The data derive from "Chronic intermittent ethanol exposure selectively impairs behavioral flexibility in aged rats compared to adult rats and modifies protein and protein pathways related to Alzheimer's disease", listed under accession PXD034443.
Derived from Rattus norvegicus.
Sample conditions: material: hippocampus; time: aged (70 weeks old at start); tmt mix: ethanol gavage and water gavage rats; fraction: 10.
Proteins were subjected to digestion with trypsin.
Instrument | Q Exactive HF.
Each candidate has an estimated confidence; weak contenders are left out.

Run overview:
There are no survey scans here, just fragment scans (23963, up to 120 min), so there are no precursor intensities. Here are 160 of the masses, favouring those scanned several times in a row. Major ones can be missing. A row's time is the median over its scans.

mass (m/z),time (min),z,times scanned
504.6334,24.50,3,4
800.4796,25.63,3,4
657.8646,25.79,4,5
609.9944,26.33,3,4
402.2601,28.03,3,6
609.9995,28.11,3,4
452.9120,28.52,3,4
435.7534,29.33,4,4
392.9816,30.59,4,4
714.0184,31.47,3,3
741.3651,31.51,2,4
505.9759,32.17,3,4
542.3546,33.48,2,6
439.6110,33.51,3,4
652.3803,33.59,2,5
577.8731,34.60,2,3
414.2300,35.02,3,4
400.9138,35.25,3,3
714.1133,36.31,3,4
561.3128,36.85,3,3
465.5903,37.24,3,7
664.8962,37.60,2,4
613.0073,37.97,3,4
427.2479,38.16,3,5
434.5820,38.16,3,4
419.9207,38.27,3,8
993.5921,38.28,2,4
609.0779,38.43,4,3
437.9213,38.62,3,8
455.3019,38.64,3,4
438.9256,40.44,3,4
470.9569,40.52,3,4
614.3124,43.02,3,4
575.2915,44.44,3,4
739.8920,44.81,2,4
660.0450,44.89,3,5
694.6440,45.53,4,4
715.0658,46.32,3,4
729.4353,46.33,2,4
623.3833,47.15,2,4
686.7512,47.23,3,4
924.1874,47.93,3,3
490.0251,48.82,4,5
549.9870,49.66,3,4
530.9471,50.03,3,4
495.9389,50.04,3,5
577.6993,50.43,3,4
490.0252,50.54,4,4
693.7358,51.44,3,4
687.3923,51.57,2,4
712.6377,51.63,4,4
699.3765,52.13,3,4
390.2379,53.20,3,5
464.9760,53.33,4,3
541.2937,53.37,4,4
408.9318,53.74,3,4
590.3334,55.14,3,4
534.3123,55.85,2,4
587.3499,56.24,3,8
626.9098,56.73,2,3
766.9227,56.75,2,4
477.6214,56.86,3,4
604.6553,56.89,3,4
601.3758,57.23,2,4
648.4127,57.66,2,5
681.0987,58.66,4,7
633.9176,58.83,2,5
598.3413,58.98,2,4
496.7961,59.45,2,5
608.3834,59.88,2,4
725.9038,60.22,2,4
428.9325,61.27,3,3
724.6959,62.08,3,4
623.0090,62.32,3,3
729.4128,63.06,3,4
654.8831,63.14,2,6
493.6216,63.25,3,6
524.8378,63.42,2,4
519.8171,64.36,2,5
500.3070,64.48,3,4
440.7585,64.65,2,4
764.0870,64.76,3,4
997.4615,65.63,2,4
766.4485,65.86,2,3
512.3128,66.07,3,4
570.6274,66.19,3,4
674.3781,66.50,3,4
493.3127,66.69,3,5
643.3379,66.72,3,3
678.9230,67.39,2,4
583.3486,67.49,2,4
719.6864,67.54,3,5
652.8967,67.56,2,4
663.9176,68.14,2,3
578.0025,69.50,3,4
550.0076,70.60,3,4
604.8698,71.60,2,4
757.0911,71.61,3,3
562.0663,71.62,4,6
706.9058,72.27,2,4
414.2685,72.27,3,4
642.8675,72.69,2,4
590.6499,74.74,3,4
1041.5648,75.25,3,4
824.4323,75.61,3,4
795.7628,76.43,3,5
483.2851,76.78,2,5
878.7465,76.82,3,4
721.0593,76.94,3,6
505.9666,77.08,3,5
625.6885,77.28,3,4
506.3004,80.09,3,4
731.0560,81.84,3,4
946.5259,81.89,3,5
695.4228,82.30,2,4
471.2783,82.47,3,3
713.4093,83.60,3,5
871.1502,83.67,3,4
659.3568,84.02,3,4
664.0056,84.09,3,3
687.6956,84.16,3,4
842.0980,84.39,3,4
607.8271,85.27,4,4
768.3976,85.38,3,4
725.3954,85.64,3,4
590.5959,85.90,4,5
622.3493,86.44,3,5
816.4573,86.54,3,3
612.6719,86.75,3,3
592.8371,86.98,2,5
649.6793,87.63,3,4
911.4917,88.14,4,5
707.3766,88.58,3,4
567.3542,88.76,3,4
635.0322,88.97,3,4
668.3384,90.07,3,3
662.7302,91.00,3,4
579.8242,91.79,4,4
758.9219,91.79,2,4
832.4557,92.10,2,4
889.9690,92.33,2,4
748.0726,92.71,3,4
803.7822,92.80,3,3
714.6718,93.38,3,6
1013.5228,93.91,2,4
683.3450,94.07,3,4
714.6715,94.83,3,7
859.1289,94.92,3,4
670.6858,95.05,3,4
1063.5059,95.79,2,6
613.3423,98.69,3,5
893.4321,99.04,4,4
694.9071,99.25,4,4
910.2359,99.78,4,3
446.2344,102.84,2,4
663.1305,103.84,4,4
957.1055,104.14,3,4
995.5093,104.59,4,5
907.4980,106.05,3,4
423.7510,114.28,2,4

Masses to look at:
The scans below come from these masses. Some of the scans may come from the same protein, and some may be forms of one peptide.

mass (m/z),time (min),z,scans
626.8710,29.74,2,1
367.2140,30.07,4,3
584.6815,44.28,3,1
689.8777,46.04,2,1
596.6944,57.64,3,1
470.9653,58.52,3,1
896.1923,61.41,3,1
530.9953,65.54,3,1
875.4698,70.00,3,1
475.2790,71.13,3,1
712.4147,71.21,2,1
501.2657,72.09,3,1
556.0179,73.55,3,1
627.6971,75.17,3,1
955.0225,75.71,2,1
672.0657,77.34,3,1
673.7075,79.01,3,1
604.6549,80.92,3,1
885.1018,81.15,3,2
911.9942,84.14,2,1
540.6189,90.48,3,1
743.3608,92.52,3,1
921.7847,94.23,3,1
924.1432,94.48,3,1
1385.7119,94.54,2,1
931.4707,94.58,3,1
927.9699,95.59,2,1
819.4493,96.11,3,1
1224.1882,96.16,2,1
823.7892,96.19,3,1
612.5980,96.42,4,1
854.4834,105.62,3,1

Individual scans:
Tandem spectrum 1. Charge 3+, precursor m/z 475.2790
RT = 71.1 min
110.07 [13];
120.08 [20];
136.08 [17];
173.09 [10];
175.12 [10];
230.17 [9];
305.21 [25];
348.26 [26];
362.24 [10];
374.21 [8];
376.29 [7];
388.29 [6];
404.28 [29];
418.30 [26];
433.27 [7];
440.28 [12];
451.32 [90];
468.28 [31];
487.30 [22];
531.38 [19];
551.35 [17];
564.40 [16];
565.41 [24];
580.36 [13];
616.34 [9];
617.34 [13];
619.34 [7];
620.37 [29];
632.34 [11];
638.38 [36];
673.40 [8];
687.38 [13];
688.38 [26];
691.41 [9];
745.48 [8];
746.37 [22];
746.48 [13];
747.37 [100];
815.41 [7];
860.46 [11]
Proposed sequence: (tmtpro)-VFSVAELQAR
Confidence in the match: 99%
Competing matches: none found
Fragment annotation: 120.08 -> Imm-F | 175.12 -> y1 | 305.21 -> tag ion | 374.21 -> y3 | 376.29 -> a1 | 404.28 -> b1 | 487.30 -> y4 | 551.35 -> b2 | 616.34 -> y5 | 620.37 -> b3-H2O | 638.38 -> b3 | 687.38 -> y6

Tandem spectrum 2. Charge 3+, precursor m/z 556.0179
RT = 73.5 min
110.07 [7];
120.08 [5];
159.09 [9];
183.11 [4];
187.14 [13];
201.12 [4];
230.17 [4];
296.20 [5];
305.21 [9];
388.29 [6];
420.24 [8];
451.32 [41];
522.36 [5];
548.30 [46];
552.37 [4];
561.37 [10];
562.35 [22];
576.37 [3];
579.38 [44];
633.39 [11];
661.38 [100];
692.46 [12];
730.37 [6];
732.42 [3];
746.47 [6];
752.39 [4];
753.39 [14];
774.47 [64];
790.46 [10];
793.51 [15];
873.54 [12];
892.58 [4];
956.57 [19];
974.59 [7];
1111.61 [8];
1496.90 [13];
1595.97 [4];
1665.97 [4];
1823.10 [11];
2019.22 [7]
Proposed sequence: (tmtpro)-DQLLVTIQK(tmtpro)
Confidence in the match: 99%
Competing matches: none found
Fragment annotation: 183.11 -> internal VT-H2O | 201.12 -> internal VT | 305.21 -> tag ion | 420.24 -> b1 | 451.32 -> y1 | 548.30 -> b2 | 561.37 -> y2-H2O | 562.35 -> y2-NH3 | 579.38 -> y2 | 633.39 -> a3 | 661.38 -> b3 | 692.46 -> y3 | 746.47 -> a4 | 774.47 -> b4 | 793.51 -> y4 | 873.54 -> b5 | 892.58 -> y5 | 956.57 -> b6-H2O | 974.59 -> b6

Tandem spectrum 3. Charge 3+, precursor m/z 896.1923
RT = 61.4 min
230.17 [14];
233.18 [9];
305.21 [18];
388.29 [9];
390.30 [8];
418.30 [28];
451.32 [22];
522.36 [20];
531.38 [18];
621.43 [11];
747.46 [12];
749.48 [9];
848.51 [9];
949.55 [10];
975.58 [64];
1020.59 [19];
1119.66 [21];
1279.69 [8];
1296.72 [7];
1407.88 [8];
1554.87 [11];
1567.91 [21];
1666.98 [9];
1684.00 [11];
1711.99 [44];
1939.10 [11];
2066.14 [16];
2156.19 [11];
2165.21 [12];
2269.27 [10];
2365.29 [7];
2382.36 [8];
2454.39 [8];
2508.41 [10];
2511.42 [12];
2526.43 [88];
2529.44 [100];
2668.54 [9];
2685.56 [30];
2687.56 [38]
Proposed sequence: (tmtpro)-LISETTAVC(cam)K(tmtpro)PEQVAK(tmtpro)
Confidence in the match: 99%
Competing matches: none found
Fragment annotation: 305.21 -> tag ion | 390.30 -> a1 | 418.30 -> b1 | 451.32 -> y1 | 522.36 -> y2 | 531.38 -> b2 | 621.43 -> y3 | 747.46 -> b4 | 749.48 -> y4 | 848.51 -> b5 | 949.55 -> b6 | 975.58 -> y6 | 1020.59 -> b7 | 1119.66 -> b8 | 1279.69 -> b9 | 1407.88 -> y7 | 1567.91 -> y8 | 1666.98 -> y9 | 1684.00 -> a10 | 1711.99 -> b10 | 2066.14 -> b13 | 2156.19 -> y14 | 2165.21 -> b14 | 2269.27 -> y15

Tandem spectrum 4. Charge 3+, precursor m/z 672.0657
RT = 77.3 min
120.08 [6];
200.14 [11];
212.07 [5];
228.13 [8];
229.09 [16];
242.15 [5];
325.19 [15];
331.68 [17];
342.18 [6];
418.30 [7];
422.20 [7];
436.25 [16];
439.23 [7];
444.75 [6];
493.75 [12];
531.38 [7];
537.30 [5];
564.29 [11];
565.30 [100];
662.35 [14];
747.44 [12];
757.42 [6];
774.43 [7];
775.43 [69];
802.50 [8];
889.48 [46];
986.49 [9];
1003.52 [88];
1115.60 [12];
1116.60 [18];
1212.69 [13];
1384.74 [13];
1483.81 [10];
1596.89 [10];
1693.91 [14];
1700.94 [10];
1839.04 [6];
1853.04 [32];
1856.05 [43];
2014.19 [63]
Proposed sequence: (tmtpro)-LLVGDFIEESK(tmtpro)R
Confidence in the match: 90%
Competing matches: none found
Fragment annotation: 120.08 -> Imm-F | 418.30 -> b1 | 531.38 -> b2 | 802.50 -> b5 | 1212.69 -> y7 | 1384.74 -> y9 | 1483.81 -> y10 | 1596.89 -> y11 | 2014.19 -> prec

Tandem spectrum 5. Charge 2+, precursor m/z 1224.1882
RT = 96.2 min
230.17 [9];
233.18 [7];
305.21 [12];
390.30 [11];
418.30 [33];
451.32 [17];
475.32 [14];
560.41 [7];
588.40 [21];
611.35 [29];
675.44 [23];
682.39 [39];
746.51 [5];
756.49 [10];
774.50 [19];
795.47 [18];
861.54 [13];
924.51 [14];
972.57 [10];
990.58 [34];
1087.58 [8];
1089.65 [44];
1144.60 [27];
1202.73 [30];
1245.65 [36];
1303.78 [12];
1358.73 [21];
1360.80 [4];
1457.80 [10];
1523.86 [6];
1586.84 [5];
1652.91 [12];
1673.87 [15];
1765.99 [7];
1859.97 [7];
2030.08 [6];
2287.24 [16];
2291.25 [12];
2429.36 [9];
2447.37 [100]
Proposed sequence: (tmtpro)-IGLSVSEVITGYEIAC(cam)K(tmtpro)
Confidence in the match: 99%
Competing matches: none found
Fragment annotation: 305.21 -> tag ion | 390.30 -> a1 | 418.30 -> b1 | 451.32 -> y1 | 475.32 -> b2 | 560.41 -> a3 | 588.40 -> b3 | 611.35 -> y2 | 675.44 -> b4 | 682.39 -> y3 | 746.51 -> a5 | 756.49 -> b5-H2O | 774.50 -> b5 | 795.47 -> y4 | 861.54 -> b6 | 924.51 -> y5 | 972.57 -> b7-H2O | 990.58 -> b7 | 1087.58 -> y6 | 1089.65 -> b8 | 1144.60 -> y7 | 1202.73 -> b9 | 1245.65 -> y8 | 1303.78 -> b10 | 1358.73 -> y9 | 1360.80 -> b11 | 1457.80 -> y10 | 1523.86 -> b12 | 1586.84 -> y11 | 1652.91 -> b13 | 1673.87 -> y12 | 1765.99 -> b14 | 1859.97 -> y14 | 2030.08 -> y16 | 2447.37 -> prec

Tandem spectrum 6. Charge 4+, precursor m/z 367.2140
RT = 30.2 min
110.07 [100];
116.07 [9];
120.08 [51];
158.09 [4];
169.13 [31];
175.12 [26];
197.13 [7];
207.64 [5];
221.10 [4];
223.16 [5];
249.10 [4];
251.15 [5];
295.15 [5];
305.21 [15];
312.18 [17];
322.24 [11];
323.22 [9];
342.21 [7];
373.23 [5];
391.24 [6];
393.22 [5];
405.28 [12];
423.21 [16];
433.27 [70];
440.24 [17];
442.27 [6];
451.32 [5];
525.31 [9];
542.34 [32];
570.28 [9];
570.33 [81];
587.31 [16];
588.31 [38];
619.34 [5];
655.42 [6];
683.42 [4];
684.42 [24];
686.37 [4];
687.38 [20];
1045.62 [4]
Proposed sequence: (tmtpro)-QHLPVFQHR
Confidence in the match: 99%
Competing matches: none found
Fragment annotation: 110.07 -> Imm-H | 120.08 -> Imm-F | 158.09 -> y1-NH3 | 169.13 -> internal PV-CO | 175.12 -> y1 | 197.13 -> internal PV | 295.15 -> y2-NH3 | 305.21 -> tag ion | 312.18 -> y2 | 342.21 -> b3^2 | 405.28 -> a1 | 423.21 -> y3-NH3 | 433.27 -> b1 | 440.24 -> y3 | 542.34 -> a2 | 570.28 -> y4-NH3 | 570.33 -> b2 | 587.31 -> y4 | 655.42 -> a3 | 683.42 -> b3 | 686.37 -> y5

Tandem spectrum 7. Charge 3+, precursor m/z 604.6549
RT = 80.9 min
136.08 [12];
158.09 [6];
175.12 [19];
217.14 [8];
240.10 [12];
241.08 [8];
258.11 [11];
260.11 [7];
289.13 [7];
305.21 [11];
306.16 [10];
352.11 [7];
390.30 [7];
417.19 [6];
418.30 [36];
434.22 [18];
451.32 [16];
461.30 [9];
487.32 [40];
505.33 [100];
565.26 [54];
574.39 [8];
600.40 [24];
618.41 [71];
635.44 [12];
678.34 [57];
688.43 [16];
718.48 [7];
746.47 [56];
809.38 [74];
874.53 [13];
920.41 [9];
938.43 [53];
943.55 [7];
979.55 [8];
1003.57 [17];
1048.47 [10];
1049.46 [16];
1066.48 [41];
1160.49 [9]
Proposed sequence: (tmtpro)-LSLQQEMLMQMR
Confidence in the match: 99%
Competing matches: none found
Fragment annotation: 158.09 -> y1-NH3 | 175.12 -> y1 | 240.10 -> internal QE-H2O | 258.11 -> internal QE | 260.11 -> internal MQ | 289.13 -> y2-NH3 | 305.21 -> tag ion | 306.16 -> y2 | 390.30 -> a1 | 417.19 -> y3-NH3 | 418.30 -> b1 | 434.22 -> y3 | 487.32 -> b2-H2O | 505.33 -> b2 | 565.26 -> y4 | 600.40 -> b3-H2O | 618.41 -> b3 | 678.34 -> y5 | 718.48 -> a4 | 746.47 -> b4 | 809.38 -> y6 | 874.53 -> b5 | 920.41 -> y7-H2O | 938.43 -> y7 | 1003.57 -> b6 | 1048.47 -> y8-H2O | 1049.46 -> y8-NH3 | 1066.48 -> y8

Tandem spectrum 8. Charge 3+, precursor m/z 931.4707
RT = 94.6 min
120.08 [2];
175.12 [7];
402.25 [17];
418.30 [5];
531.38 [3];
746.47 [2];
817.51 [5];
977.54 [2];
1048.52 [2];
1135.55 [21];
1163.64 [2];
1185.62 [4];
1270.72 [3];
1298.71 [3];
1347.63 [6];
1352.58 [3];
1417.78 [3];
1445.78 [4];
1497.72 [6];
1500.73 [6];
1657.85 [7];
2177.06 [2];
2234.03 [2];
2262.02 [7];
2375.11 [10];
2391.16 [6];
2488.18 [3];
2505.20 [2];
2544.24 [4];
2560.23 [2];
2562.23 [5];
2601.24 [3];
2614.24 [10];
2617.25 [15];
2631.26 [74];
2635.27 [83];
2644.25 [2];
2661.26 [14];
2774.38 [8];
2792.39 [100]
Proposed sequence: no reliable match

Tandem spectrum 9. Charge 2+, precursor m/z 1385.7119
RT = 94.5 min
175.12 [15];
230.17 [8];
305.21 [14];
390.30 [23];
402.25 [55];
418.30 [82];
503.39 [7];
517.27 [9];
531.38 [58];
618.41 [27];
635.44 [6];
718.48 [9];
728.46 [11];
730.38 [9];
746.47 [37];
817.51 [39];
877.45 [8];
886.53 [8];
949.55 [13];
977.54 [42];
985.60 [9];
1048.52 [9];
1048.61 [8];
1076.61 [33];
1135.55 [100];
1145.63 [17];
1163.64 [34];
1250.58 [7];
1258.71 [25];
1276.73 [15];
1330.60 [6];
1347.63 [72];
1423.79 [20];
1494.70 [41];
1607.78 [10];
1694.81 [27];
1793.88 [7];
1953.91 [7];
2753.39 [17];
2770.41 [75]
Proposed sequence: (tmtpro)-LISQAC(cam)VSIFPDSGNFNVDNIR
Confidence in the match: 99%
Competing matches: none found
Fragment annotation: 175.12 -> y1 | 305.21 -> tag ion | 390.30 -> a1 | 402.25 -> y3 | 418.30 -> b1 | 503.39 -> a2 | 517.27 -> y4 | 531.38 -> b2 | 618.41 -> b3 | 718.48 -> a4 | 728.46 -> b4-H2O | 730.38 -> y6 | 746.47 -> b4 | 817.51 -> b5 | 877.45 -> y7 | 949.55 -> a6 | 977.54 -> b6 | 1048.52 -> y9 | 1048.61 -> a7 | 1076.61 -> b7 | 1135.55 -> y10 | 1145.63 -> b8-H2O | 1163.64 -> b8 | 1250.58 -> y11 | 1258.71 -> b9-H2O | 1276.73 -> b9 | 1330.60 -> y12-NH3 | 1347.63 -> y12 | 1423.79 -> b10 | 1494.70 -> y13 | 1607.78 -> y14 | 1694.81 -> y15 | 1793.88 -> y16 | 1953.91 -> y17 | 2770.41 -> prec

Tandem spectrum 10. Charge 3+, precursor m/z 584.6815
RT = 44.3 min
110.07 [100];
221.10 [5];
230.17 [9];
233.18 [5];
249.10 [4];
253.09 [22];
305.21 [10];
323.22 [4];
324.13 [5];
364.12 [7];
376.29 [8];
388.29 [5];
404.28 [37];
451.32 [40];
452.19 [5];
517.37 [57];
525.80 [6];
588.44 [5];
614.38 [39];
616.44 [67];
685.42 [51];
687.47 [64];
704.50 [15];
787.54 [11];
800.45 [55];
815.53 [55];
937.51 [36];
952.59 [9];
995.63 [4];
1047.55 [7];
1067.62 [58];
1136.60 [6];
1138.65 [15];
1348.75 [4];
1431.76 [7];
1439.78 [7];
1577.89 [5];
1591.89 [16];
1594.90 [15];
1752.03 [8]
Proposed sequence: (tmtpro)-VLVAQHDAYK(tmtpro)
Confidence in the match: 99%
Competing matches: none found
Fragment annotation: 110.07 -> Imm-H | 253.09 -> internal HD | 305.21 -> tag ion | 324.13 -> internal HDA | 376.29 -> a1 | 404.28 -> b1 | 451.32 -> y1 | 452.19 -> internal AQHD | 517.37 -> b2 | 525.80 -> b7-NH3^2 | 588.44 -> a3 | 614.38 -> y2 | 616.44 -> b3 | 685.42 -> y3 | 687.47 -> b4 | 787.54 -> a5 | 800.45 -> y4 | 815.53 -> b5 | 937.51 -> y5 | 952.59 -> b6 | 1047.55 -> y6-H2O | 1067.62 -> b7 | 1136.60 -> y7 | 1138.65 -> b8 | 1348.75 -> y9 | 1752.03 -> prec

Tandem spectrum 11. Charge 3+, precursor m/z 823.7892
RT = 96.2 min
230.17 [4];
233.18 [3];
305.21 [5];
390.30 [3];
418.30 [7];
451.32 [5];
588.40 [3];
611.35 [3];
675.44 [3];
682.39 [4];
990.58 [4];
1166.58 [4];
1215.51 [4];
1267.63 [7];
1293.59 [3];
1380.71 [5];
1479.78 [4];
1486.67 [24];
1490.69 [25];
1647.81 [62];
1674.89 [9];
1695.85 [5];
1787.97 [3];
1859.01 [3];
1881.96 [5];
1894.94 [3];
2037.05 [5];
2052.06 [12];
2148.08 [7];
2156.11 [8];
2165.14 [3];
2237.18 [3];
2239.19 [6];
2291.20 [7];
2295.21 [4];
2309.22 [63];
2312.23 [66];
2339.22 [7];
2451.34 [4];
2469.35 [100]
Compared with scan 5, this peptide measures about 21.98 Da heavier. Recurring here: scan 5's b1, b3, b4, b7, y1, y2 and y3. Moved by the same mass: scan 5's b13 to 1674.89, b14 to 1787.97, y7 to 1166.58, y8 to 1267.63, y9 to 1380.71.
Proposed sequence: (tmtpro)-IGLSVSEVITGYEIAC(cam)K(tmtpro) and a sodium ion in place of a proton (+21.982 Da), position not fixed by the fragments
Confidence in the match: 90%
Competing matches: none found
Fragment annotation: 305.21 -> tag ion | 390.30 -> a1 | 418.30 -> b1 | 451.32 -> y1 | 588.40 -> b3 | 611.35 -> y2 | 675.44 -> b4 | 682.39 -> y3 | 990.58 -> b7 | 1166.58 -> y7 | 1267.63 -> y8 | 1380.71 -> y9 | 1479.78 -> y10 | 1674.89 -> b13 | 1695.85 -> y12 | 1787.97 -> b14 | 1859.01 -> b15 | 1881.96 -> y14 | 2052.06 -> y16 | 2469.35 -> prec

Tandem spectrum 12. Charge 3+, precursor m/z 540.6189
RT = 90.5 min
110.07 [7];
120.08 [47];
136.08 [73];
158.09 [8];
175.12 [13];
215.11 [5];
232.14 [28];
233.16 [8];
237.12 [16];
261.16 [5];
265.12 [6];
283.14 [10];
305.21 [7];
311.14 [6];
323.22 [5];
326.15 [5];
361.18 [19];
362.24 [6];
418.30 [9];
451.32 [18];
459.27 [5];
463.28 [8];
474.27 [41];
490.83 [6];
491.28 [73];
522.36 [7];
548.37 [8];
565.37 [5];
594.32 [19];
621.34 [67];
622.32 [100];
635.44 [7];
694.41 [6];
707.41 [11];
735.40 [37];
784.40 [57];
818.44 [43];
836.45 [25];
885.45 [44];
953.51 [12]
Proposed sequence: (tmtpro)-GEMLTYFLEGR
Confidence in the match: 99%
Competing matches: none found
Fragment annotation: 120.08 -> Imm-F | 136.08 -> Imm-Y | 158.09 -> y1-NH3 | 175.12 -> y1 | 215.11 -> y2-NH3 | 232.14 -> y2 | 233.16 -> internal FL-CO | 237.12 -> internal TY-CO | 261.16 -> internal FL | 265.12 -> internal TY | 283.14 -> internal YF-CO | 305.21 -> tag ion | 311.14 -> internal YF | 361.18 -> y3 | 362.24 -> b1 | 463.28 -> a2 | 474.27 -> y4 | 491.28 -> b2 | 594.32 -> a3 | 621.34 -> y5 | 622.32 -> b3 | 707.41 -> a4 | 735.40 -> b4 | 784.40 -> y6 | 818.44 -> b5-H2O | 836.45 -> b5 | 885.45 -> y7

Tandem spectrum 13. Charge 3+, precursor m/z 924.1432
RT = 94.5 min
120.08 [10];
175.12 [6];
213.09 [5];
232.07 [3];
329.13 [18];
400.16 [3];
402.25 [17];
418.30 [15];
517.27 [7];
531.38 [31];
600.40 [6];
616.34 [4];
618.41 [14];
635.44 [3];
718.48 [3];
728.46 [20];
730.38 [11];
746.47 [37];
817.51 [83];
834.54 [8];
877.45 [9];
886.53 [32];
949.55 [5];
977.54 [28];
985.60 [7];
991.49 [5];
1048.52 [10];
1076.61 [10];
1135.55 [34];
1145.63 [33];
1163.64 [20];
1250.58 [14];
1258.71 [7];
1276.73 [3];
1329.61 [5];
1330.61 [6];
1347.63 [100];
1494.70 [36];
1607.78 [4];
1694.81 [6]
The same neutral mass as scan 9, in a different charge state and at about the same time. The peaks in common include that scan's y7, y9, y10, y11, y12, y13, y14 and y15.
Proposed sequence: (tmtpro)-LISQAC(cam)VSIFPDSGNFNVDNIR
Confidence in the match: 99%
Competing matches: none found
Fragment annotation: 120.08 -> Imm-F | 175.12 -> y1 | 213.09 -> internal PD | 232.07 -> internal AC(cam) | 402.25 -> y3 | 418.30 -> b1 | 517.27 -> y4 | 531.38 -> b2 | 600.40 -> b3-H2O | 616.34 -> y5 | 618.41 -> b3 | 718.48 -> a4 | 728.46 -> b4-H2O | 730.38 -> y6 | 746.47 -> b4 | 817.51 -> b5 | 877.45 -> y7 | 949.55 -> a6 | 977.54 -> b6 | 991.49 -> y8 | 1048.52 -> y9 | 1076.61 -> b7 | 1135.55 -> y10 | 1145.63 -> b8-H2O | 1163.64 -> b8 | 1250.58 -> y11 | 1258.71 -> b9-H2O | 1276.73 -> b9 | 1329.61 -> y12-H2O | 1330.61 -> y12-NH3 | 1347.63 -> y12 | 1494.70 -> y13 | 1607.78 -> y14 | 1694.81 -> y15

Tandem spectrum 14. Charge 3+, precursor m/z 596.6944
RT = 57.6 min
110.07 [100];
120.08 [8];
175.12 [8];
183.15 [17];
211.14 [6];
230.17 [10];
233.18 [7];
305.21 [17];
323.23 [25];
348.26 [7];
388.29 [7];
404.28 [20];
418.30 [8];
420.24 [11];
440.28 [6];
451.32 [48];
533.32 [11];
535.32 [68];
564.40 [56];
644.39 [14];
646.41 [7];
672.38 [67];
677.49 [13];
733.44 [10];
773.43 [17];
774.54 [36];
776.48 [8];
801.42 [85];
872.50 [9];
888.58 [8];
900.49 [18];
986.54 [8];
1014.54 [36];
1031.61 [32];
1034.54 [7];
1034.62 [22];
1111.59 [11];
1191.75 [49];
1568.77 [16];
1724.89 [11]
Proposed sequence: (tmtpro)-VMHEVNPILK(tmtpro)
Confidence in the match: 99%
Competing matches: none found
Fragment annotation: 110.07 -> Imm-H | 183.15 -> internal PI-CO | 211.14 -> internal PI | 305.21 -> tag ion | 404.28 -> b1 | 451.32 -> y1 | 535.32 -> b2 | 564.40 -> y2 | 644.39 -> a3 | 672.38 -> b3 | 677.49 -> y3 | 773.43 -> a4 | 774.54 -> y4 | 801.42 -> b4 | 872.50 -> a5 | 888.58 -> y5 | 900.49 -> b5 | 986.54 -> a6 | 1014.54 -> b6 | 1111.59 -> b7

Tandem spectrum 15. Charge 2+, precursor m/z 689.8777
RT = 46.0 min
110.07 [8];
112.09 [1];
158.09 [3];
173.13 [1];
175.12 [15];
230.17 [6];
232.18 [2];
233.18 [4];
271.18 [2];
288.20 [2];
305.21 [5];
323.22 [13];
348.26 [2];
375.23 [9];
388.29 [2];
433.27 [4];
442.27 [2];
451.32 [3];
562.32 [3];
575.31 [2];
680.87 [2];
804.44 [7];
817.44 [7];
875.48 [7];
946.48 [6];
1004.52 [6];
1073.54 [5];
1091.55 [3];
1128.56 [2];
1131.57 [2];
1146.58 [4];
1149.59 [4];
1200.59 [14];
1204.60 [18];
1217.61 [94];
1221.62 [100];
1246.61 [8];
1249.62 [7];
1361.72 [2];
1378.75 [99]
Proposed sequence: (tmtpro)-QEELAESLR
Confidence in the match: 99%
Competing matches: none found
Fragment annotation: 112.09 -> Imm-R-NH3 | 158.09 -> y1-NH3 | 175.12 -> y1 | 271.18 -> y2-NH3 | 288.20 -> y2 | 305.21 -> tag ion | 375.23 -> y3 | 433.27 -> b1 | 562.32 -> b2 | 575.31 -> y5 | 680.87 -> prec-H2O^2 | 804.44 -> b4 | 817.44 -> y7 | 875.48 -> b5 | 946.48 -> y8 | 1004.52 -> b6 | 1073.54 -> b7-H2O | 1091.55 -> b7 | 1378.75 -> prec

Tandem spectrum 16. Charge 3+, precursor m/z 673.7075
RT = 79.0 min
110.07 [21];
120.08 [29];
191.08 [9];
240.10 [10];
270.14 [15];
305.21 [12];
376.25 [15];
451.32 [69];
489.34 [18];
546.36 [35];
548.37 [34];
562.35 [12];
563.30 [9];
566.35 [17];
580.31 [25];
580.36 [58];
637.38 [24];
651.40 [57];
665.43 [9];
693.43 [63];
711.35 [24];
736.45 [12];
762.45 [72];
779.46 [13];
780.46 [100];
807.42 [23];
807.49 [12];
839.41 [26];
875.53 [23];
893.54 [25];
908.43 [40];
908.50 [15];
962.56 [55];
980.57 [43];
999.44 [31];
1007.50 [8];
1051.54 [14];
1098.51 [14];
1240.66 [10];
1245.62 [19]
Proposed sequence: (tmtpro)-ALGFSISMEQAEK(tmtpro)
Confidence in the match: 99%
Competing matches: none found
Fragment annotation: 120.08 -> Imm-F | 305.21 -> tag ion | 376.25 -> b1 | 451.32 -> y1 | 489.34 -> b2 | 546.36 -> b3 | 562.35 -> y2-H2O | 580.36 -> y2 | 651.40 -> y3 | 665.43 -> a4 | 693.43 -> b4 | 762.45 -> b5-H2O | 779.46 -> y4 | 780.46 -> b5 | 875.53 -> b6-H2O | 893.54 -> b6 | 908.50 -> y5 | 962.56 -> b7-H2O | 980.57 -> b7 | 1240.66 -> b9

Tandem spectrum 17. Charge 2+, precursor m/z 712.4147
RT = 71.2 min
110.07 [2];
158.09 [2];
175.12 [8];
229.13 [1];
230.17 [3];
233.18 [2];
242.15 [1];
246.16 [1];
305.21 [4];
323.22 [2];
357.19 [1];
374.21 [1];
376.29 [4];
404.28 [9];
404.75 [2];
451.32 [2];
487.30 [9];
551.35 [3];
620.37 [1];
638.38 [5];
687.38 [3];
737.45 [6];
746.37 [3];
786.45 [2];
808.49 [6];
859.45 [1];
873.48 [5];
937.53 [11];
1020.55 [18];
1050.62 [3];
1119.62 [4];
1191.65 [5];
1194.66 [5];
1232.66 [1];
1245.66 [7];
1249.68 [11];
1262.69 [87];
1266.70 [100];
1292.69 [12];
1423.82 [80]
The same neutral mass as scan 1, at another charge and at about the same time. Recurring here: that scan's b1, b2, b3, y1, y3, y4 and y6.
Proposed sequence: (tmtpro)-VFSVAELQAR
Confidence in the match: 99%
Competing matches: none found
Fragment annotation: 158.09 -> y1-NH3 | 175.12 -> y1 | 229.13 -> y2-NH3 | 246.16 -> y2 | 305.21 -> tag ion | 357.19 -> y3-NH3 | 374.21 -> y3 | 376.29 -> a1 | 404.28 -> b1 | 487.30 -> y4 | 551.35 -> b2 | 620.37 -> b3-H2O | 638.38 -> b3 | 687.38 -> y6 | 737.45 -> b4 | 786.45 -> y7 | 808.49 -> b5 | 873.48 -> y8 | 937.53 -> b6 | 1020.55 -> y9 | 1050.62 -> b7 | 1423.82 -> prec

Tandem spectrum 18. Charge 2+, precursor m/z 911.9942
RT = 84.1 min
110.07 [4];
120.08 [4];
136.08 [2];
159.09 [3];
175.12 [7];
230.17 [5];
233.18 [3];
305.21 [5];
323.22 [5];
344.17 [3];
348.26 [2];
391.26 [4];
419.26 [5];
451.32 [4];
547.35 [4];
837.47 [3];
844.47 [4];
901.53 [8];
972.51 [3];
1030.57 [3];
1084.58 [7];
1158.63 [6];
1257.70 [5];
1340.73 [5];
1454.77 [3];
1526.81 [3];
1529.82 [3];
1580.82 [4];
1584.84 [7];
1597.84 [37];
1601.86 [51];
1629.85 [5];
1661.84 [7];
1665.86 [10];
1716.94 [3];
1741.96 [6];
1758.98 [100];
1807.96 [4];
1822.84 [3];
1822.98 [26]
Proposed sequence: (tmtpro)-NM(ox)VQEGGLLSLWR
Confidence in the match: 90%
Competing matches: none found
Fragment annotation: 159.09 -> Imm-W | 175.12 -> y1 | 305.21 -> tag ion | 344.17 -> y2-NH3 | 391.26 -> a1 | 419.26 -> b1 | 901.53 -> y8 | 972.51 -> b7-CH4SO | 1030.57 -> y9 | 1158.63 -> y10 | 1257.70 -> y11 | 1340.73 -> y12-CH4SO | 1822.98 -> prec

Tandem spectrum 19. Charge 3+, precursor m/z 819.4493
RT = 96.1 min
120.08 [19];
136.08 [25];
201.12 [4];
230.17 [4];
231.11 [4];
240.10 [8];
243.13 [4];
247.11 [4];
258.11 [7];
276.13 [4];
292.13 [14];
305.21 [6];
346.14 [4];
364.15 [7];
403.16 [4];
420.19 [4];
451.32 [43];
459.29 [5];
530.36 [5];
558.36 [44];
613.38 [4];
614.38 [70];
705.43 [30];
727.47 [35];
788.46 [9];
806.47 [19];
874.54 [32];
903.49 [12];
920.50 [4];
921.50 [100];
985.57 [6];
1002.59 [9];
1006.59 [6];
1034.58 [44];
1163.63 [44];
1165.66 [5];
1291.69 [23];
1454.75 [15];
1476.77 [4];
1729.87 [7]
Proposed sequence: (tmtpro)-PGVFTDIEQYQFLYK(tmtpro)
Confidence in the match: 99%
Competing matches: none found
Fragment annotation: 120.08 -> Imm-F | 136.08 -> Imm-Y | 240.10 -> internal EQ-H2O | 243.13 -> internal IE | 258.11 -> internal EQ | 276.13 -> internal QF | 292.13 -> internal QY | 305.21 -> tag ion | 346.14 -> internal FTD-H2O | 364.15 -> internal FTD | 420.19 -> internal QYQ | 451.32 -> y1 | 459.29 -> b2 | 530.36 -> a3 | 558.36 -> b3 | 614.38 -> y2 | 705.43 -> b4 | 727.47 -> y3 | 788.46 -> b5-H2O | 806.47 -> b5 | 874.54 -> y4 | 903.49 -> b6-H2O | 921.50 -> b6 | 985.57 -> y5-NH3 | 1002.59 -> y5 | 1006.59 -> a7 | 1034.58 -> b7 | 1163.63 -> b8 | 1165.66 -> y6 | 1291.69 -> b9 | 1454.75 -> b10 | 1729.87 -> b12

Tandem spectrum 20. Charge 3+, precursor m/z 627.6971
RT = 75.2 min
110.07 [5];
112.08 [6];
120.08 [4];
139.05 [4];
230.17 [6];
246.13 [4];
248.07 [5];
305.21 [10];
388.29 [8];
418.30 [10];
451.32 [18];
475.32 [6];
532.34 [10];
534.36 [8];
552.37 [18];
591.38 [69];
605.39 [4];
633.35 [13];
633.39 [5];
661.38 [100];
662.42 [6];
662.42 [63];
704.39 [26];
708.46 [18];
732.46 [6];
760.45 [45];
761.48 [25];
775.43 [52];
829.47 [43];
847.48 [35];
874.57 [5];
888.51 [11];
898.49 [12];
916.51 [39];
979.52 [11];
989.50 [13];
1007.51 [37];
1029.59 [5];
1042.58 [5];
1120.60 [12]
Proposed sequence: (tmtpro)-LGGEVSC(cam)LVAGT(-h2o)K(tmtpro)
Confidence in the match: 80%
Competing matches: anything else, 20%
Fragment annotation: 248.07 -> internal SC(cam) | 305.21 -> tag ion | 418.30 -> b1 | 451.32 -> y1 | 475.32 -> b2 | 532.34 -> b3 | 534.36 -> y2 | 591.38 -> y3 | 633.39 -> a4 | 661.38 -> b4 | 662.42 -> y4 | 732.46 -> a5 | 760.45 -> b5 | 761.48 -> y5 | 829.47 -> b6-H2O | 847.48 -> b6 | 874.57 -> y6 | 979.52 -> a7 | 989.50 -> b7-H2O | 1007.51 -> b7 | 1120.60 -> b8

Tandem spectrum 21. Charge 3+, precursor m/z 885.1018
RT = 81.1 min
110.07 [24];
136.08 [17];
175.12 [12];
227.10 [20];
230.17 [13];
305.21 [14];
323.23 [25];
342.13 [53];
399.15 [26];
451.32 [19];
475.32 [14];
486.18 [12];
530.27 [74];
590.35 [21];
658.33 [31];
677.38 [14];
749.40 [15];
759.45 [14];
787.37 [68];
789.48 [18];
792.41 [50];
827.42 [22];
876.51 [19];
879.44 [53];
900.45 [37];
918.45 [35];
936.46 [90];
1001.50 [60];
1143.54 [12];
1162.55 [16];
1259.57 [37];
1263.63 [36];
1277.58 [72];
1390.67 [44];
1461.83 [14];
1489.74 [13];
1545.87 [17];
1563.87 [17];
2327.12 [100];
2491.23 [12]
Proposed sequence: (tmtpro)-GIDSDSGPEDLVYTIEQPSNGR
Confidence in the match: 99%
Competing matches: none found
Fragment annotation: 136.08 -> Imm-Y | 175.12 -> y1 | 227.10 -> internal PE | 305.21 -> tag ion | 342.13 -> internal PED | 399.15 -> internal GPED | 475.32 -> b2 | 530.27 -> y5 | 590.35 -> b3 | 658.33 -> y6 | 677.38 -> b4 | 787.37 -> y7 | 792.41 -> b5 | 879.44 -> b6 | 900.45 -> y8 | 918.45 -> b7-H2O | 936.46 -> b7 | 1001.50 -> y9 | 1162.55 -> b9 | 1259.57 -> b10-H2O | 1263.63 -> y11 | 1277.58 -> b10 | 1390.67 -> b11 | 1489.74 -> b12

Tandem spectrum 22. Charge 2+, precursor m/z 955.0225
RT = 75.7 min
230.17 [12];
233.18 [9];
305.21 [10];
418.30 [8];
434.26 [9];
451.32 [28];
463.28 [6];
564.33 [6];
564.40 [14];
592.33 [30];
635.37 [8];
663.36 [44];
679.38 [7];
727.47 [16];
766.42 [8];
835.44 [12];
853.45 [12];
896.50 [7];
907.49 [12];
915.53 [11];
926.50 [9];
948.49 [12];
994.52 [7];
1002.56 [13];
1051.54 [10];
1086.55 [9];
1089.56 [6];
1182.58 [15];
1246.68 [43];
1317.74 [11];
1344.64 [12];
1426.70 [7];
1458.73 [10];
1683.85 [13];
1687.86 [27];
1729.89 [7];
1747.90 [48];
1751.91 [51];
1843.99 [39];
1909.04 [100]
Proposed sequence: (tmtpro)-GTEAPFSGMYLK(tmtpro)
Confidence in the match: 99%
Competing matches: none found
Fragment annotation: 305.21 -> tag ion | 451.32 -> y1 | 463.28 -> b2 | 564.33 -> a3 | 564.40 -> y2 | 592.33 -> b3 | 635.37 -> a4 | 663.36 -> b4 | 727.47 -> y3 | 907.49 -> b6 | 915.53 -> y5 | 994.52 -> b7 | 1002.56 -> y6 | 1051.54 -> b8 | 1182.58 -> b9 | 1246.68 -> y8 | 1458.73 -> b11 | 1909.04 -> prec

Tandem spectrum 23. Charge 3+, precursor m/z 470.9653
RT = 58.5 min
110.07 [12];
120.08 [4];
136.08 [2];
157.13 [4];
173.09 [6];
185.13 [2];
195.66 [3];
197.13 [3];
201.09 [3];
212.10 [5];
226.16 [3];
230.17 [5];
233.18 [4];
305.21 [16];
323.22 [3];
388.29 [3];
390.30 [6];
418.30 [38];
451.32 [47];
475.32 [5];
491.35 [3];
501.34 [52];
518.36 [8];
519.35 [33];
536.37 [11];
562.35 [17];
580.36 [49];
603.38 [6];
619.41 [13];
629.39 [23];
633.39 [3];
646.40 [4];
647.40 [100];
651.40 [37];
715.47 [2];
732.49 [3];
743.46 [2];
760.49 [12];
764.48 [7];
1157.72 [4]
Proposed sequence: (tmtpro)-LTQLAEK(tmtpro)
Confidence in the match: 90%
Competing matches: (tmtpro)-ITQLAEK(tmtpro), 5%
The sequence fits with Ile and with Leu.
Fragment annotation (top candidate): 157.13 -> internal LA-CO | 173.09 -> internal AE-CO | 185.13 -> internal LA | 201.09 -> internal AE | 226.16 -> y1^2 | 305.21 -> tag ion | 390.30 -> a1 | 418.30 -> b1 | 451.32 -> y1 | 491.35 -> a2 | 501.34 -> b2-H2O | 519.35 -> b2 | 562.35 -> y2-H2O | 580.36 -> y2 | 619.41 -> a3 | 629.39 -> b3-H2O | 633.39 -> y3-H2O | 647.40 -> b3 | 651.40 -> y3 | 732.49 -> a4 | 743.46 -> b4-NH3 | 760.49 -> b4 | 764.48 -> y4

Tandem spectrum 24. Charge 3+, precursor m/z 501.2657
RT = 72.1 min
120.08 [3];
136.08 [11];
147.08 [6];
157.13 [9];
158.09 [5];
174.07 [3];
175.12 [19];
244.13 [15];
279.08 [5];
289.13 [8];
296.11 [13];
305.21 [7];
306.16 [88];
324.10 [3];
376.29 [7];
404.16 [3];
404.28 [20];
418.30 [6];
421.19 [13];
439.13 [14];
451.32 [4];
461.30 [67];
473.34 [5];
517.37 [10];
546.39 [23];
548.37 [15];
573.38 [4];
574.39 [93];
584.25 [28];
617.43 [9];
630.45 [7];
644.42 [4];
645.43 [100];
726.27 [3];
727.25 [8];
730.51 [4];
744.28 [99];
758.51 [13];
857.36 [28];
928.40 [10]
Proposed sequence: (tmtpro)-VGLAIC(cam)YDMR
Confidence in the match: 99%
Competing matches: none found
Fragment annotation: 136.08 -> Imm-Y | 158.09 -> y1-NH3 | 175.12 -> y1 | 289.13 -> y2-NH3 | 296.11 -> internal C(cam)Y-CO | 305.21 -> tag ion | 306.16 -> y2 | 324.10 -> internal C(cam)Y | 376.29 -> a1 | 404.16 -> y3-NH3 | 404.28 -> b1 | 421.19 -> y3 | 439.13 -> internal C(cam)YD | 461.30 -> b2 | 546.39 -> a3 | 574.39 -> b3 | 584.25 -> y4 | 617.43 -> a4 | 645.43 -> b4 | 726.27 -> y5-H2O | 727.25 -> y5-NH3 | 730.51 -> a5 | 744.28 -> y5 | 758.51 -> b5 | 857.36 -> y6 | 928.40 -> y7

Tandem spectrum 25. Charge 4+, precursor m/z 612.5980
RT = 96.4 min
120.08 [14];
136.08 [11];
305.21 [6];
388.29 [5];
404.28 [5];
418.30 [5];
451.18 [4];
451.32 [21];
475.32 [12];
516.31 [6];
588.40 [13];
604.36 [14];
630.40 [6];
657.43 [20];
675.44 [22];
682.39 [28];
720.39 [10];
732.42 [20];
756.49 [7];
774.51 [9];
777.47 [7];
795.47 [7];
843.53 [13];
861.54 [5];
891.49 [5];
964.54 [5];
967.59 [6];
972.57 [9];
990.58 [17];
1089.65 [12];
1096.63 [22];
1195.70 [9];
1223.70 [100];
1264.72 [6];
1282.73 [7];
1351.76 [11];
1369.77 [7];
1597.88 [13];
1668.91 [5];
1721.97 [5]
Same neutral mass as scan 5, in a different charge state and at about the same time. The peaks in common include that scan's b4, b5, b6, b7, b8, y1, y3 and y4.
Proposed sequence: (tmtpro)-IGLSVSEVITGYEIAC(cam)K(tmtpro)
Confidence in the match: 99%
Competing matches: none found
Fragment annotation: 136.08 -> Imm-Y | 305.21 -> tag ion | 418.30 -> b1 | 451.18 -> internal TGYE | 451.32 -> y1 | 475.32 -> b2 | 588.40 -> b3 | 657.43 -> b4-H2O | 675.44 -> b4 | 682.39 -> y3 | 756.49 -> b5-H2O | 774.51 -> b5 | 795.47 -> y4 | 843.53 -> b6-H2O | 861.54 -> b6 | 972.57 -> b7-H2O | 990.58 -> b7 | 1089.65 -> b8

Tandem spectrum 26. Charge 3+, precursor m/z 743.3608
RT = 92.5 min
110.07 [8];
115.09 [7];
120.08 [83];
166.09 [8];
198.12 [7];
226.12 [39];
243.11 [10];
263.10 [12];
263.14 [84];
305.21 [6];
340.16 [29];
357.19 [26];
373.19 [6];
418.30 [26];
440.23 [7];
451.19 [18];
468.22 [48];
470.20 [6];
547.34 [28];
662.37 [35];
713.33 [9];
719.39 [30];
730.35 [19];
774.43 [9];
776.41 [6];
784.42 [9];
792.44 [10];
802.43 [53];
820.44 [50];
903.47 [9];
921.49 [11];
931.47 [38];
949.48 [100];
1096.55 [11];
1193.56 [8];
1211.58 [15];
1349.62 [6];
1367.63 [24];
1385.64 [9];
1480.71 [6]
Proposed sequence: (tmtpro)-LEDGTEFDSSLPQNQPF
Confidence in the match: 99%
Competing matches: none found
Fragment annotation: 120.08 -> Imm-F | 166.09 -> y1 | 198.12 -> internal PQ-CO | 226.12 -> internal PQ | 243.11 -> internal QN | 263.10 -> internal FD | 263.14 -> y2 | 305.21 -> tag ion | 340.16 -> internal PQN | 373.19 -> y3-H2O | 418.30 -> b1 | 468.22 -> internal PQNQ | 547.34 -> b2 | 662.37 -> b3 | 713.33 -> y6-NH3 | 719.39 -> b4 | 730.35 -> y6 | 792.44 -> a5 | 802.43 -> b5-H2O | 820.44 -> b5 | 921.49 -> a6 | 931.47 -> b6-H2O | 949.48 -> b6 | 1096.55 -> b7 | 1193.56 -> b8-H2O | 1211.58 -> b8 | 1367.63 -> b10-H2O | 1385.64 -> b10 | 1480.71 -> b11-H2O

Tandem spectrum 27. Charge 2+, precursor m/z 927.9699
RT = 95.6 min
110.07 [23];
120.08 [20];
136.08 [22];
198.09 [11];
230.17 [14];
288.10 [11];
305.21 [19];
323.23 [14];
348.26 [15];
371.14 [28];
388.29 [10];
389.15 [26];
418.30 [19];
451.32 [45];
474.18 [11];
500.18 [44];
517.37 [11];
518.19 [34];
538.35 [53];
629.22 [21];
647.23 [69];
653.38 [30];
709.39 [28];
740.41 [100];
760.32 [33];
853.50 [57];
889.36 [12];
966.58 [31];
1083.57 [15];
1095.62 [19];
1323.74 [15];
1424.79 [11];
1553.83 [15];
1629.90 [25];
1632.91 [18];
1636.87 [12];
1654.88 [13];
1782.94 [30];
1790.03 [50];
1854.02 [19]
Proposed sequence: (ac)-MNTEELELLSDSK(tmtpro)
Confidence in the match: 99%
Competing matches: none found
Fragment annotation: 288.10 -> b2 | 305.21 -> tag ion | 371.14 -> b3-H2O | 389.15 -> b3 | 451.32 -> y1 | 474.18 -> internal NTEE | 500.18 -> b4-H2O | 518.19 -> b4 | 538.35 -> y2 | 629.22 -> b5-H2O | 647.23 -> b5 | 653.38 -> y3 | 740.41 -> y4 | 760.32 -> b6 | 853.50 -> y5 | 889.36 -> b7 | 966.58 -> y6 | 1095.62 -> y7

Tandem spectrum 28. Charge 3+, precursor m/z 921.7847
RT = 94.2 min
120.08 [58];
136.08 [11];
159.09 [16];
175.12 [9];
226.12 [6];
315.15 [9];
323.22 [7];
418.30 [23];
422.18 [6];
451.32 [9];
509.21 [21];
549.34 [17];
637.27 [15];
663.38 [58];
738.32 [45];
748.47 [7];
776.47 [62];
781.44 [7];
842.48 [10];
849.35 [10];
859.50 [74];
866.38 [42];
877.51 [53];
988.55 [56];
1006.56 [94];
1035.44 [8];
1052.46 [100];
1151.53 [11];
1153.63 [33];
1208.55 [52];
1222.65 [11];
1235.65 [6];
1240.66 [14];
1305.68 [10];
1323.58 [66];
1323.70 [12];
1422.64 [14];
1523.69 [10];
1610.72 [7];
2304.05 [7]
Proposed sequence: (tmtpro)-IMNLTEFSTVDGVWQTQSC(cam)SR
Confidence in the match: 99%
Competing matches: none found
Fragment annotation: 120.08 -> Imm-F | 159.09 -> Imm-W | 175.12 -> y1 | 315.15 -> internal WQ | 418.30 -> b1 | 422.18 -> y3 | 509.21 -> y4 | 549.34 -> b2 | 637.27 -> y5 | 663.38 -> b3 | 738.32 -> y6 | 748.47 -> a4 | 776.47 -> b4 | 849.35 -> y7-NH3 | 859.50 -> b5-H2O | 866.38 -> y7 | 877.51 -> b5 | 988.55 -> b6-H2O | 1006.56 -> b6 | 1035.44 -> y8-NH3 | 1052.46 -> y8 | 1151.53 -> y9 | 1153.63 -> b7 | 1208.55 -> y10 | 1222.65 -> b8-H2O | 1240.66 -> b8 | 1323.58 -> y11 | 1323.70 -> b9-H2O | 1422.64 -> y12 | 1523.69 -> y13 | 1610.72 -> y14

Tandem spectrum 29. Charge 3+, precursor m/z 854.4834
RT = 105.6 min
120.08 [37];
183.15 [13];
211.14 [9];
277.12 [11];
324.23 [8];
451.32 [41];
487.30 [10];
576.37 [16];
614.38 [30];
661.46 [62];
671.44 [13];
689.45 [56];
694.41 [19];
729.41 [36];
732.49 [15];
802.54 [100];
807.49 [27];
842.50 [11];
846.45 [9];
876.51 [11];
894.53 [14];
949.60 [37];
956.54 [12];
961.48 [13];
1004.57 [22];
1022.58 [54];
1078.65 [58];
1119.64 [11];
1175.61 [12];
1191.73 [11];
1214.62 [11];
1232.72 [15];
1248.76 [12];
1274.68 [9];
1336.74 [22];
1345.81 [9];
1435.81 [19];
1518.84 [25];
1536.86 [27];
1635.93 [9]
Proposed sequence: (tmtpro)-ALSILFEIGVEENLDYK(tmtpro)
Confidence in the match: 99%
Competing matches: none found
Fragment annotation: 120.08 -> Imm-F | 277.12 -> internal FE | 451.32 -> y1 | 576.37 -> b3 | 614.38 -> y2 | 661.46 -> a4 | 671.44 -> b4-H2O | 689.45 -> b4 | 729.41 -> y3 | 802.54 -> b5 | 842.50 -> y4 | 949.60 -> b6 | 956.54 -> y5 | 1078.65 -> b7 | 1191.73 -> b8 | 1214.62 -> y7 | 1248.76 -> b9

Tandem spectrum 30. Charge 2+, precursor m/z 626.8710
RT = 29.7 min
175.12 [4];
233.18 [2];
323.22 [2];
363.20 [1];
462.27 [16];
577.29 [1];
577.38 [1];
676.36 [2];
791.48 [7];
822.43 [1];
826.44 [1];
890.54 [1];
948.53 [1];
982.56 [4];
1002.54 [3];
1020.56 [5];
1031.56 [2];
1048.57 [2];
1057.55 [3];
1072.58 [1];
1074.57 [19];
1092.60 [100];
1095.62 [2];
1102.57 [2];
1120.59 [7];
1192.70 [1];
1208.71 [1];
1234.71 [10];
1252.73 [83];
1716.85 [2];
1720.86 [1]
Proposed sequence: unknown

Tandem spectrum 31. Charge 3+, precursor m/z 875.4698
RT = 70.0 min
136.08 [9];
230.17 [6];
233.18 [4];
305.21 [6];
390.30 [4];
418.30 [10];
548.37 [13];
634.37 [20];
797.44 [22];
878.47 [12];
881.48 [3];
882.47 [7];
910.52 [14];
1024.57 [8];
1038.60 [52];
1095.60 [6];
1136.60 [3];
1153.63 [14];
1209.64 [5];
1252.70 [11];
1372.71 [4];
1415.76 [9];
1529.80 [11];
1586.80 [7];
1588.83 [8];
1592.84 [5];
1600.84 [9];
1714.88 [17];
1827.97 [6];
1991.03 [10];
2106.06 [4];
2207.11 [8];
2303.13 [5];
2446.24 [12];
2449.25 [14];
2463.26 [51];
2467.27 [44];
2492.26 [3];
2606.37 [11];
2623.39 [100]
Proposed sequence: (tmtpro)-LTDYINANYVDGYNRPK(tmtpro)
Confidence in the match: 99%
Competing matches: none found
Fragment annotation: 136.08 -> Imm-Y | 305.21 -> tag ion | 390.30 -> a1 | 418.30 -> b1 | 548.37 -> y2 | 634.37 -> b3 | 797.44 -> b4 | 910.52 -> b5 | 1024.57 -> b6 | 1038.60 -> y6 | 1095.60 -> b7 | 1136.60 -> y7-NH3 | 1153.63 -> y7 | 1209.64 -> b8 | 1252.70 -> y8 | 1372.71 -> b9 | 1415.76 -> y9 | 1529.80 -> y10 | 1586.80 -> b11 | 1600.84 -> y11 | 1714.88 -> y12 | 1827.97 -> y13 | 1991.03 -> y14 | 2106.06 -> y15 | 2207.11 -> y16

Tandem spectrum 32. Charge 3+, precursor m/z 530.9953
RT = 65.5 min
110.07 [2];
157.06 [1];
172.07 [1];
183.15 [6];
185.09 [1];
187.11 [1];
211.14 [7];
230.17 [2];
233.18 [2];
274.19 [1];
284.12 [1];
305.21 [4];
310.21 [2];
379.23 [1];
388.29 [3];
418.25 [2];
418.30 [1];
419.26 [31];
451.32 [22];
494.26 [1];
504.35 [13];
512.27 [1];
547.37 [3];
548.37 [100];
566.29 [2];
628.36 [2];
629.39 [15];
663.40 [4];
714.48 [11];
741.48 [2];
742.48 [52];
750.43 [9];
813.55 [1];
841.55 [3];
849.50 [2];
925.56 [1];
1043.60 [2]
Proposed sequence: (tmtpro)-NIPLVSDPK(tmtpro)
Confidence in the match: 99%
Competing matches: none found
Fragment annotation: 183.15 -> internal IP-CO | 187.11 -> internal VS | 211.14 -> internal IP | 305.21 -> tag ion | 310.21 -> internal PLV | 419.26 -> b1 | 451.32 -> y1 | 504.35 -> a2 | 512.27 -> internal PLVSD | 548.37 -> y2 | 629.39 -> b3 | 663.40 -> y3 | 714.48 -> a4 | 742.48 -> b4 | 750.43 -> y4 | 813.55 -> a5 | 841.55 -> b5 | 849.50 -> y5 | 1043.60 -> b7

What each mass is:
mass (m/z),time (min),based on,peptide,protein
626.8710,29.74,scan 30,unassigned,-
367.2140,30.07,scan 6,(tmtpro)-QHLPVFQHR,Nit1
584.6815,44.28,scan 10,(tmtpro)-VLVAQHDAYK(tmtpro),Etfa
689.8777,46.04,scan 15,(tmtpro)-QEELAESLR,Vps13d
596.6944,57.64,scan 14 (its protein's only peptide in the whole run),(tmtpro)-VMHEVNPILK(tmtpro),Pcdh19 (rests on one peptide)
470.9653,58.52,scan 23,(tmtpro)-LTQLAEK(tmtpro),Ptprz1 (or a close relative)
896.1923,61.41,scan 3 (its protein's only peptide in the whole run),(tmtpro)-LISETTAVC(cam)K(tmtpro)PEQVAK(tmtpro),Kdsr (rests on one peptide)
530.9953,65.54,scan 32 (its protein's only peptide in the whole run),(tmtpro)-NIPLVSDPK(tmtpro),Prdx1 (rests on one peptide)
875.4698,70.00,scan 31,(tmtpro)-LTDYINANYVDGYNRPK(tmtpro),Ptprz1
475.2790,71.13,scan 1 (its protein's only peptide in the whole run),(tmtpro)-VFSVAELQAR,Trappc5 (rests on one peptide)
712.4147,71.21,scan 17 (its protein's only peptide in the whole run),(tmtpro)-VFSVAELQAR,Trappc5 (rests on one peptide)
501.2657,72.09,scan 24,(tmtpro)-VGLAIC(cam)YDMR,Nit1
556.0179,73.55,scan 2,(tmtpro)-DQLLVTIQK(tmtpro),Trpm1
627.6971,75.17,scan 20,(tmtpro)-LGGEVSC(cam)LVAGT(-h2o)K(tmtpro) (uncertain),"Etfa, if the peptide is right"
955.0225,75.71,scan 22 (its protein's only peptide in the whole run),(tmtpro)-GTEAPFSGMYLK(tmtpro),Msrb2 (rests on one peptide)
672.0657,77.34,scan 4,(tmtpro)-LLVGDFIEESK(tmtpro)R,Vps13d
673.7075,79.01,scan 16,(tmtpro)-ALGFSISMEQAEK(tmtpro),Slc25a23
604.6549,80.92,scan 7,(tmtpro)-LSLQQEMLMQMR,Camsap2
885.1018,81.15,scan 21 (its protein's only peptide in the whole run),(tmtpro)-GIDSDSGPEDLVYTIEQPSNGR,Cspg4 (rests on one peptide)
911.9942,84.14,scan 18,(tmtpro)-NM(ox)VQEGGLLSLWR,Slc25a23
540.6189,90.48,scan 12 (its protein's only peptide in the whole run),(tmtpro)-GEMLTYFLEGR,Adcy1 (rests on one peptide)
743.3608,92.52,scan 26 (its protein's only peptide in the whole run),(tmtpro)-LEDGTEFDSSLPQNQPF,Fkbp2 (rests on one peptide)
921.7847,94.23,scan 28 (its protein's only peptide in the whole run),(tmtpro)-IMNLTEFSTVDGVWQTQSC(cam)SR,Sphkap (rests on one peptide)
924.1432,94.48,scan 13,(tmtpro)-LISQAC(cam)VSIFPDSGNFNVDNIR,Cct8
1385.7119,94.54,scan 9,(tmtpro)-LISQAC(cam)VSIFPDSGNFNVDNIR,Cct8
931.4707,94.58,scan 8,unassigned,-
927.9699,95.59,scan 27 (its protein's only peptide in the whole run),(ac)-MNTEELELLSDSK(tmtpro),Dop1a (rests on one peptide)
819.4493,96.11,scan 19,(tmtpro)-PGVFTDIEQYQFLYK(tmtpro),Ptprz1
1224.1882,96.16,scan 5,(tmtpro)-IGLSVSEVITGYEIAC(cam)K(tmtpro),Cct8
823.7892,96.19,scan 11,"(tmtpro)-IGLSVSEVITGYEIAC(cam)K(tmtpro) and a sodium ion in place of a proton (+21.982 Da), position not fixed by the fragments",Cct8
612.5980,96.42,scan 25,(tmtpro)-IGLSVSEVITGYEIAC(cam)K(tmtpro),Cct8
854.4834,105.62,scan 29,(tmtpro)-ALSILFEIGVEENLDYK(tmtpro),Ptprz1

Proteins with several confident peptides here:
- Scans 4 and 15: 2 peptides of Vacuolar protein sorting 13 homolog D (Vps13d, A0A8I6GHP9). These scans cover residues 400-408 and 696-707 of its 4390 residues.
- Scans 5, 9, 11, 13 and 25: 2 peptides of T-complex protein 1 subunit theta (Cct8, D4ACB8). These scans cover residues 121-137 and 182-203 of its 548 residues.
- Scans 6 and 24: 2 peptides of Deaminated glutathione amidase (Nit1, Q7TQ94). These scans cover residues 199-208 and 307-315 of its 327 residues.
- Scans 16 and 18: 2 peptides of Mitochondrial adenyl nucleotide antiporter SLC25A23 (Slc25a23, M0R4V4). These scans cover residues 107-119 and 230-242 of its 544 residues.
- Scans 19, 23, 29 and 31: 4 peptides of Receptor-type tyrosine-protein phosphatase zeta (Ptprz1, Q62656). These scans cover residues 178-194, 1770-1776, 1780-1796 and 2264-2278 of its 2316 residues. 1 of the peptides could also come from a close relative.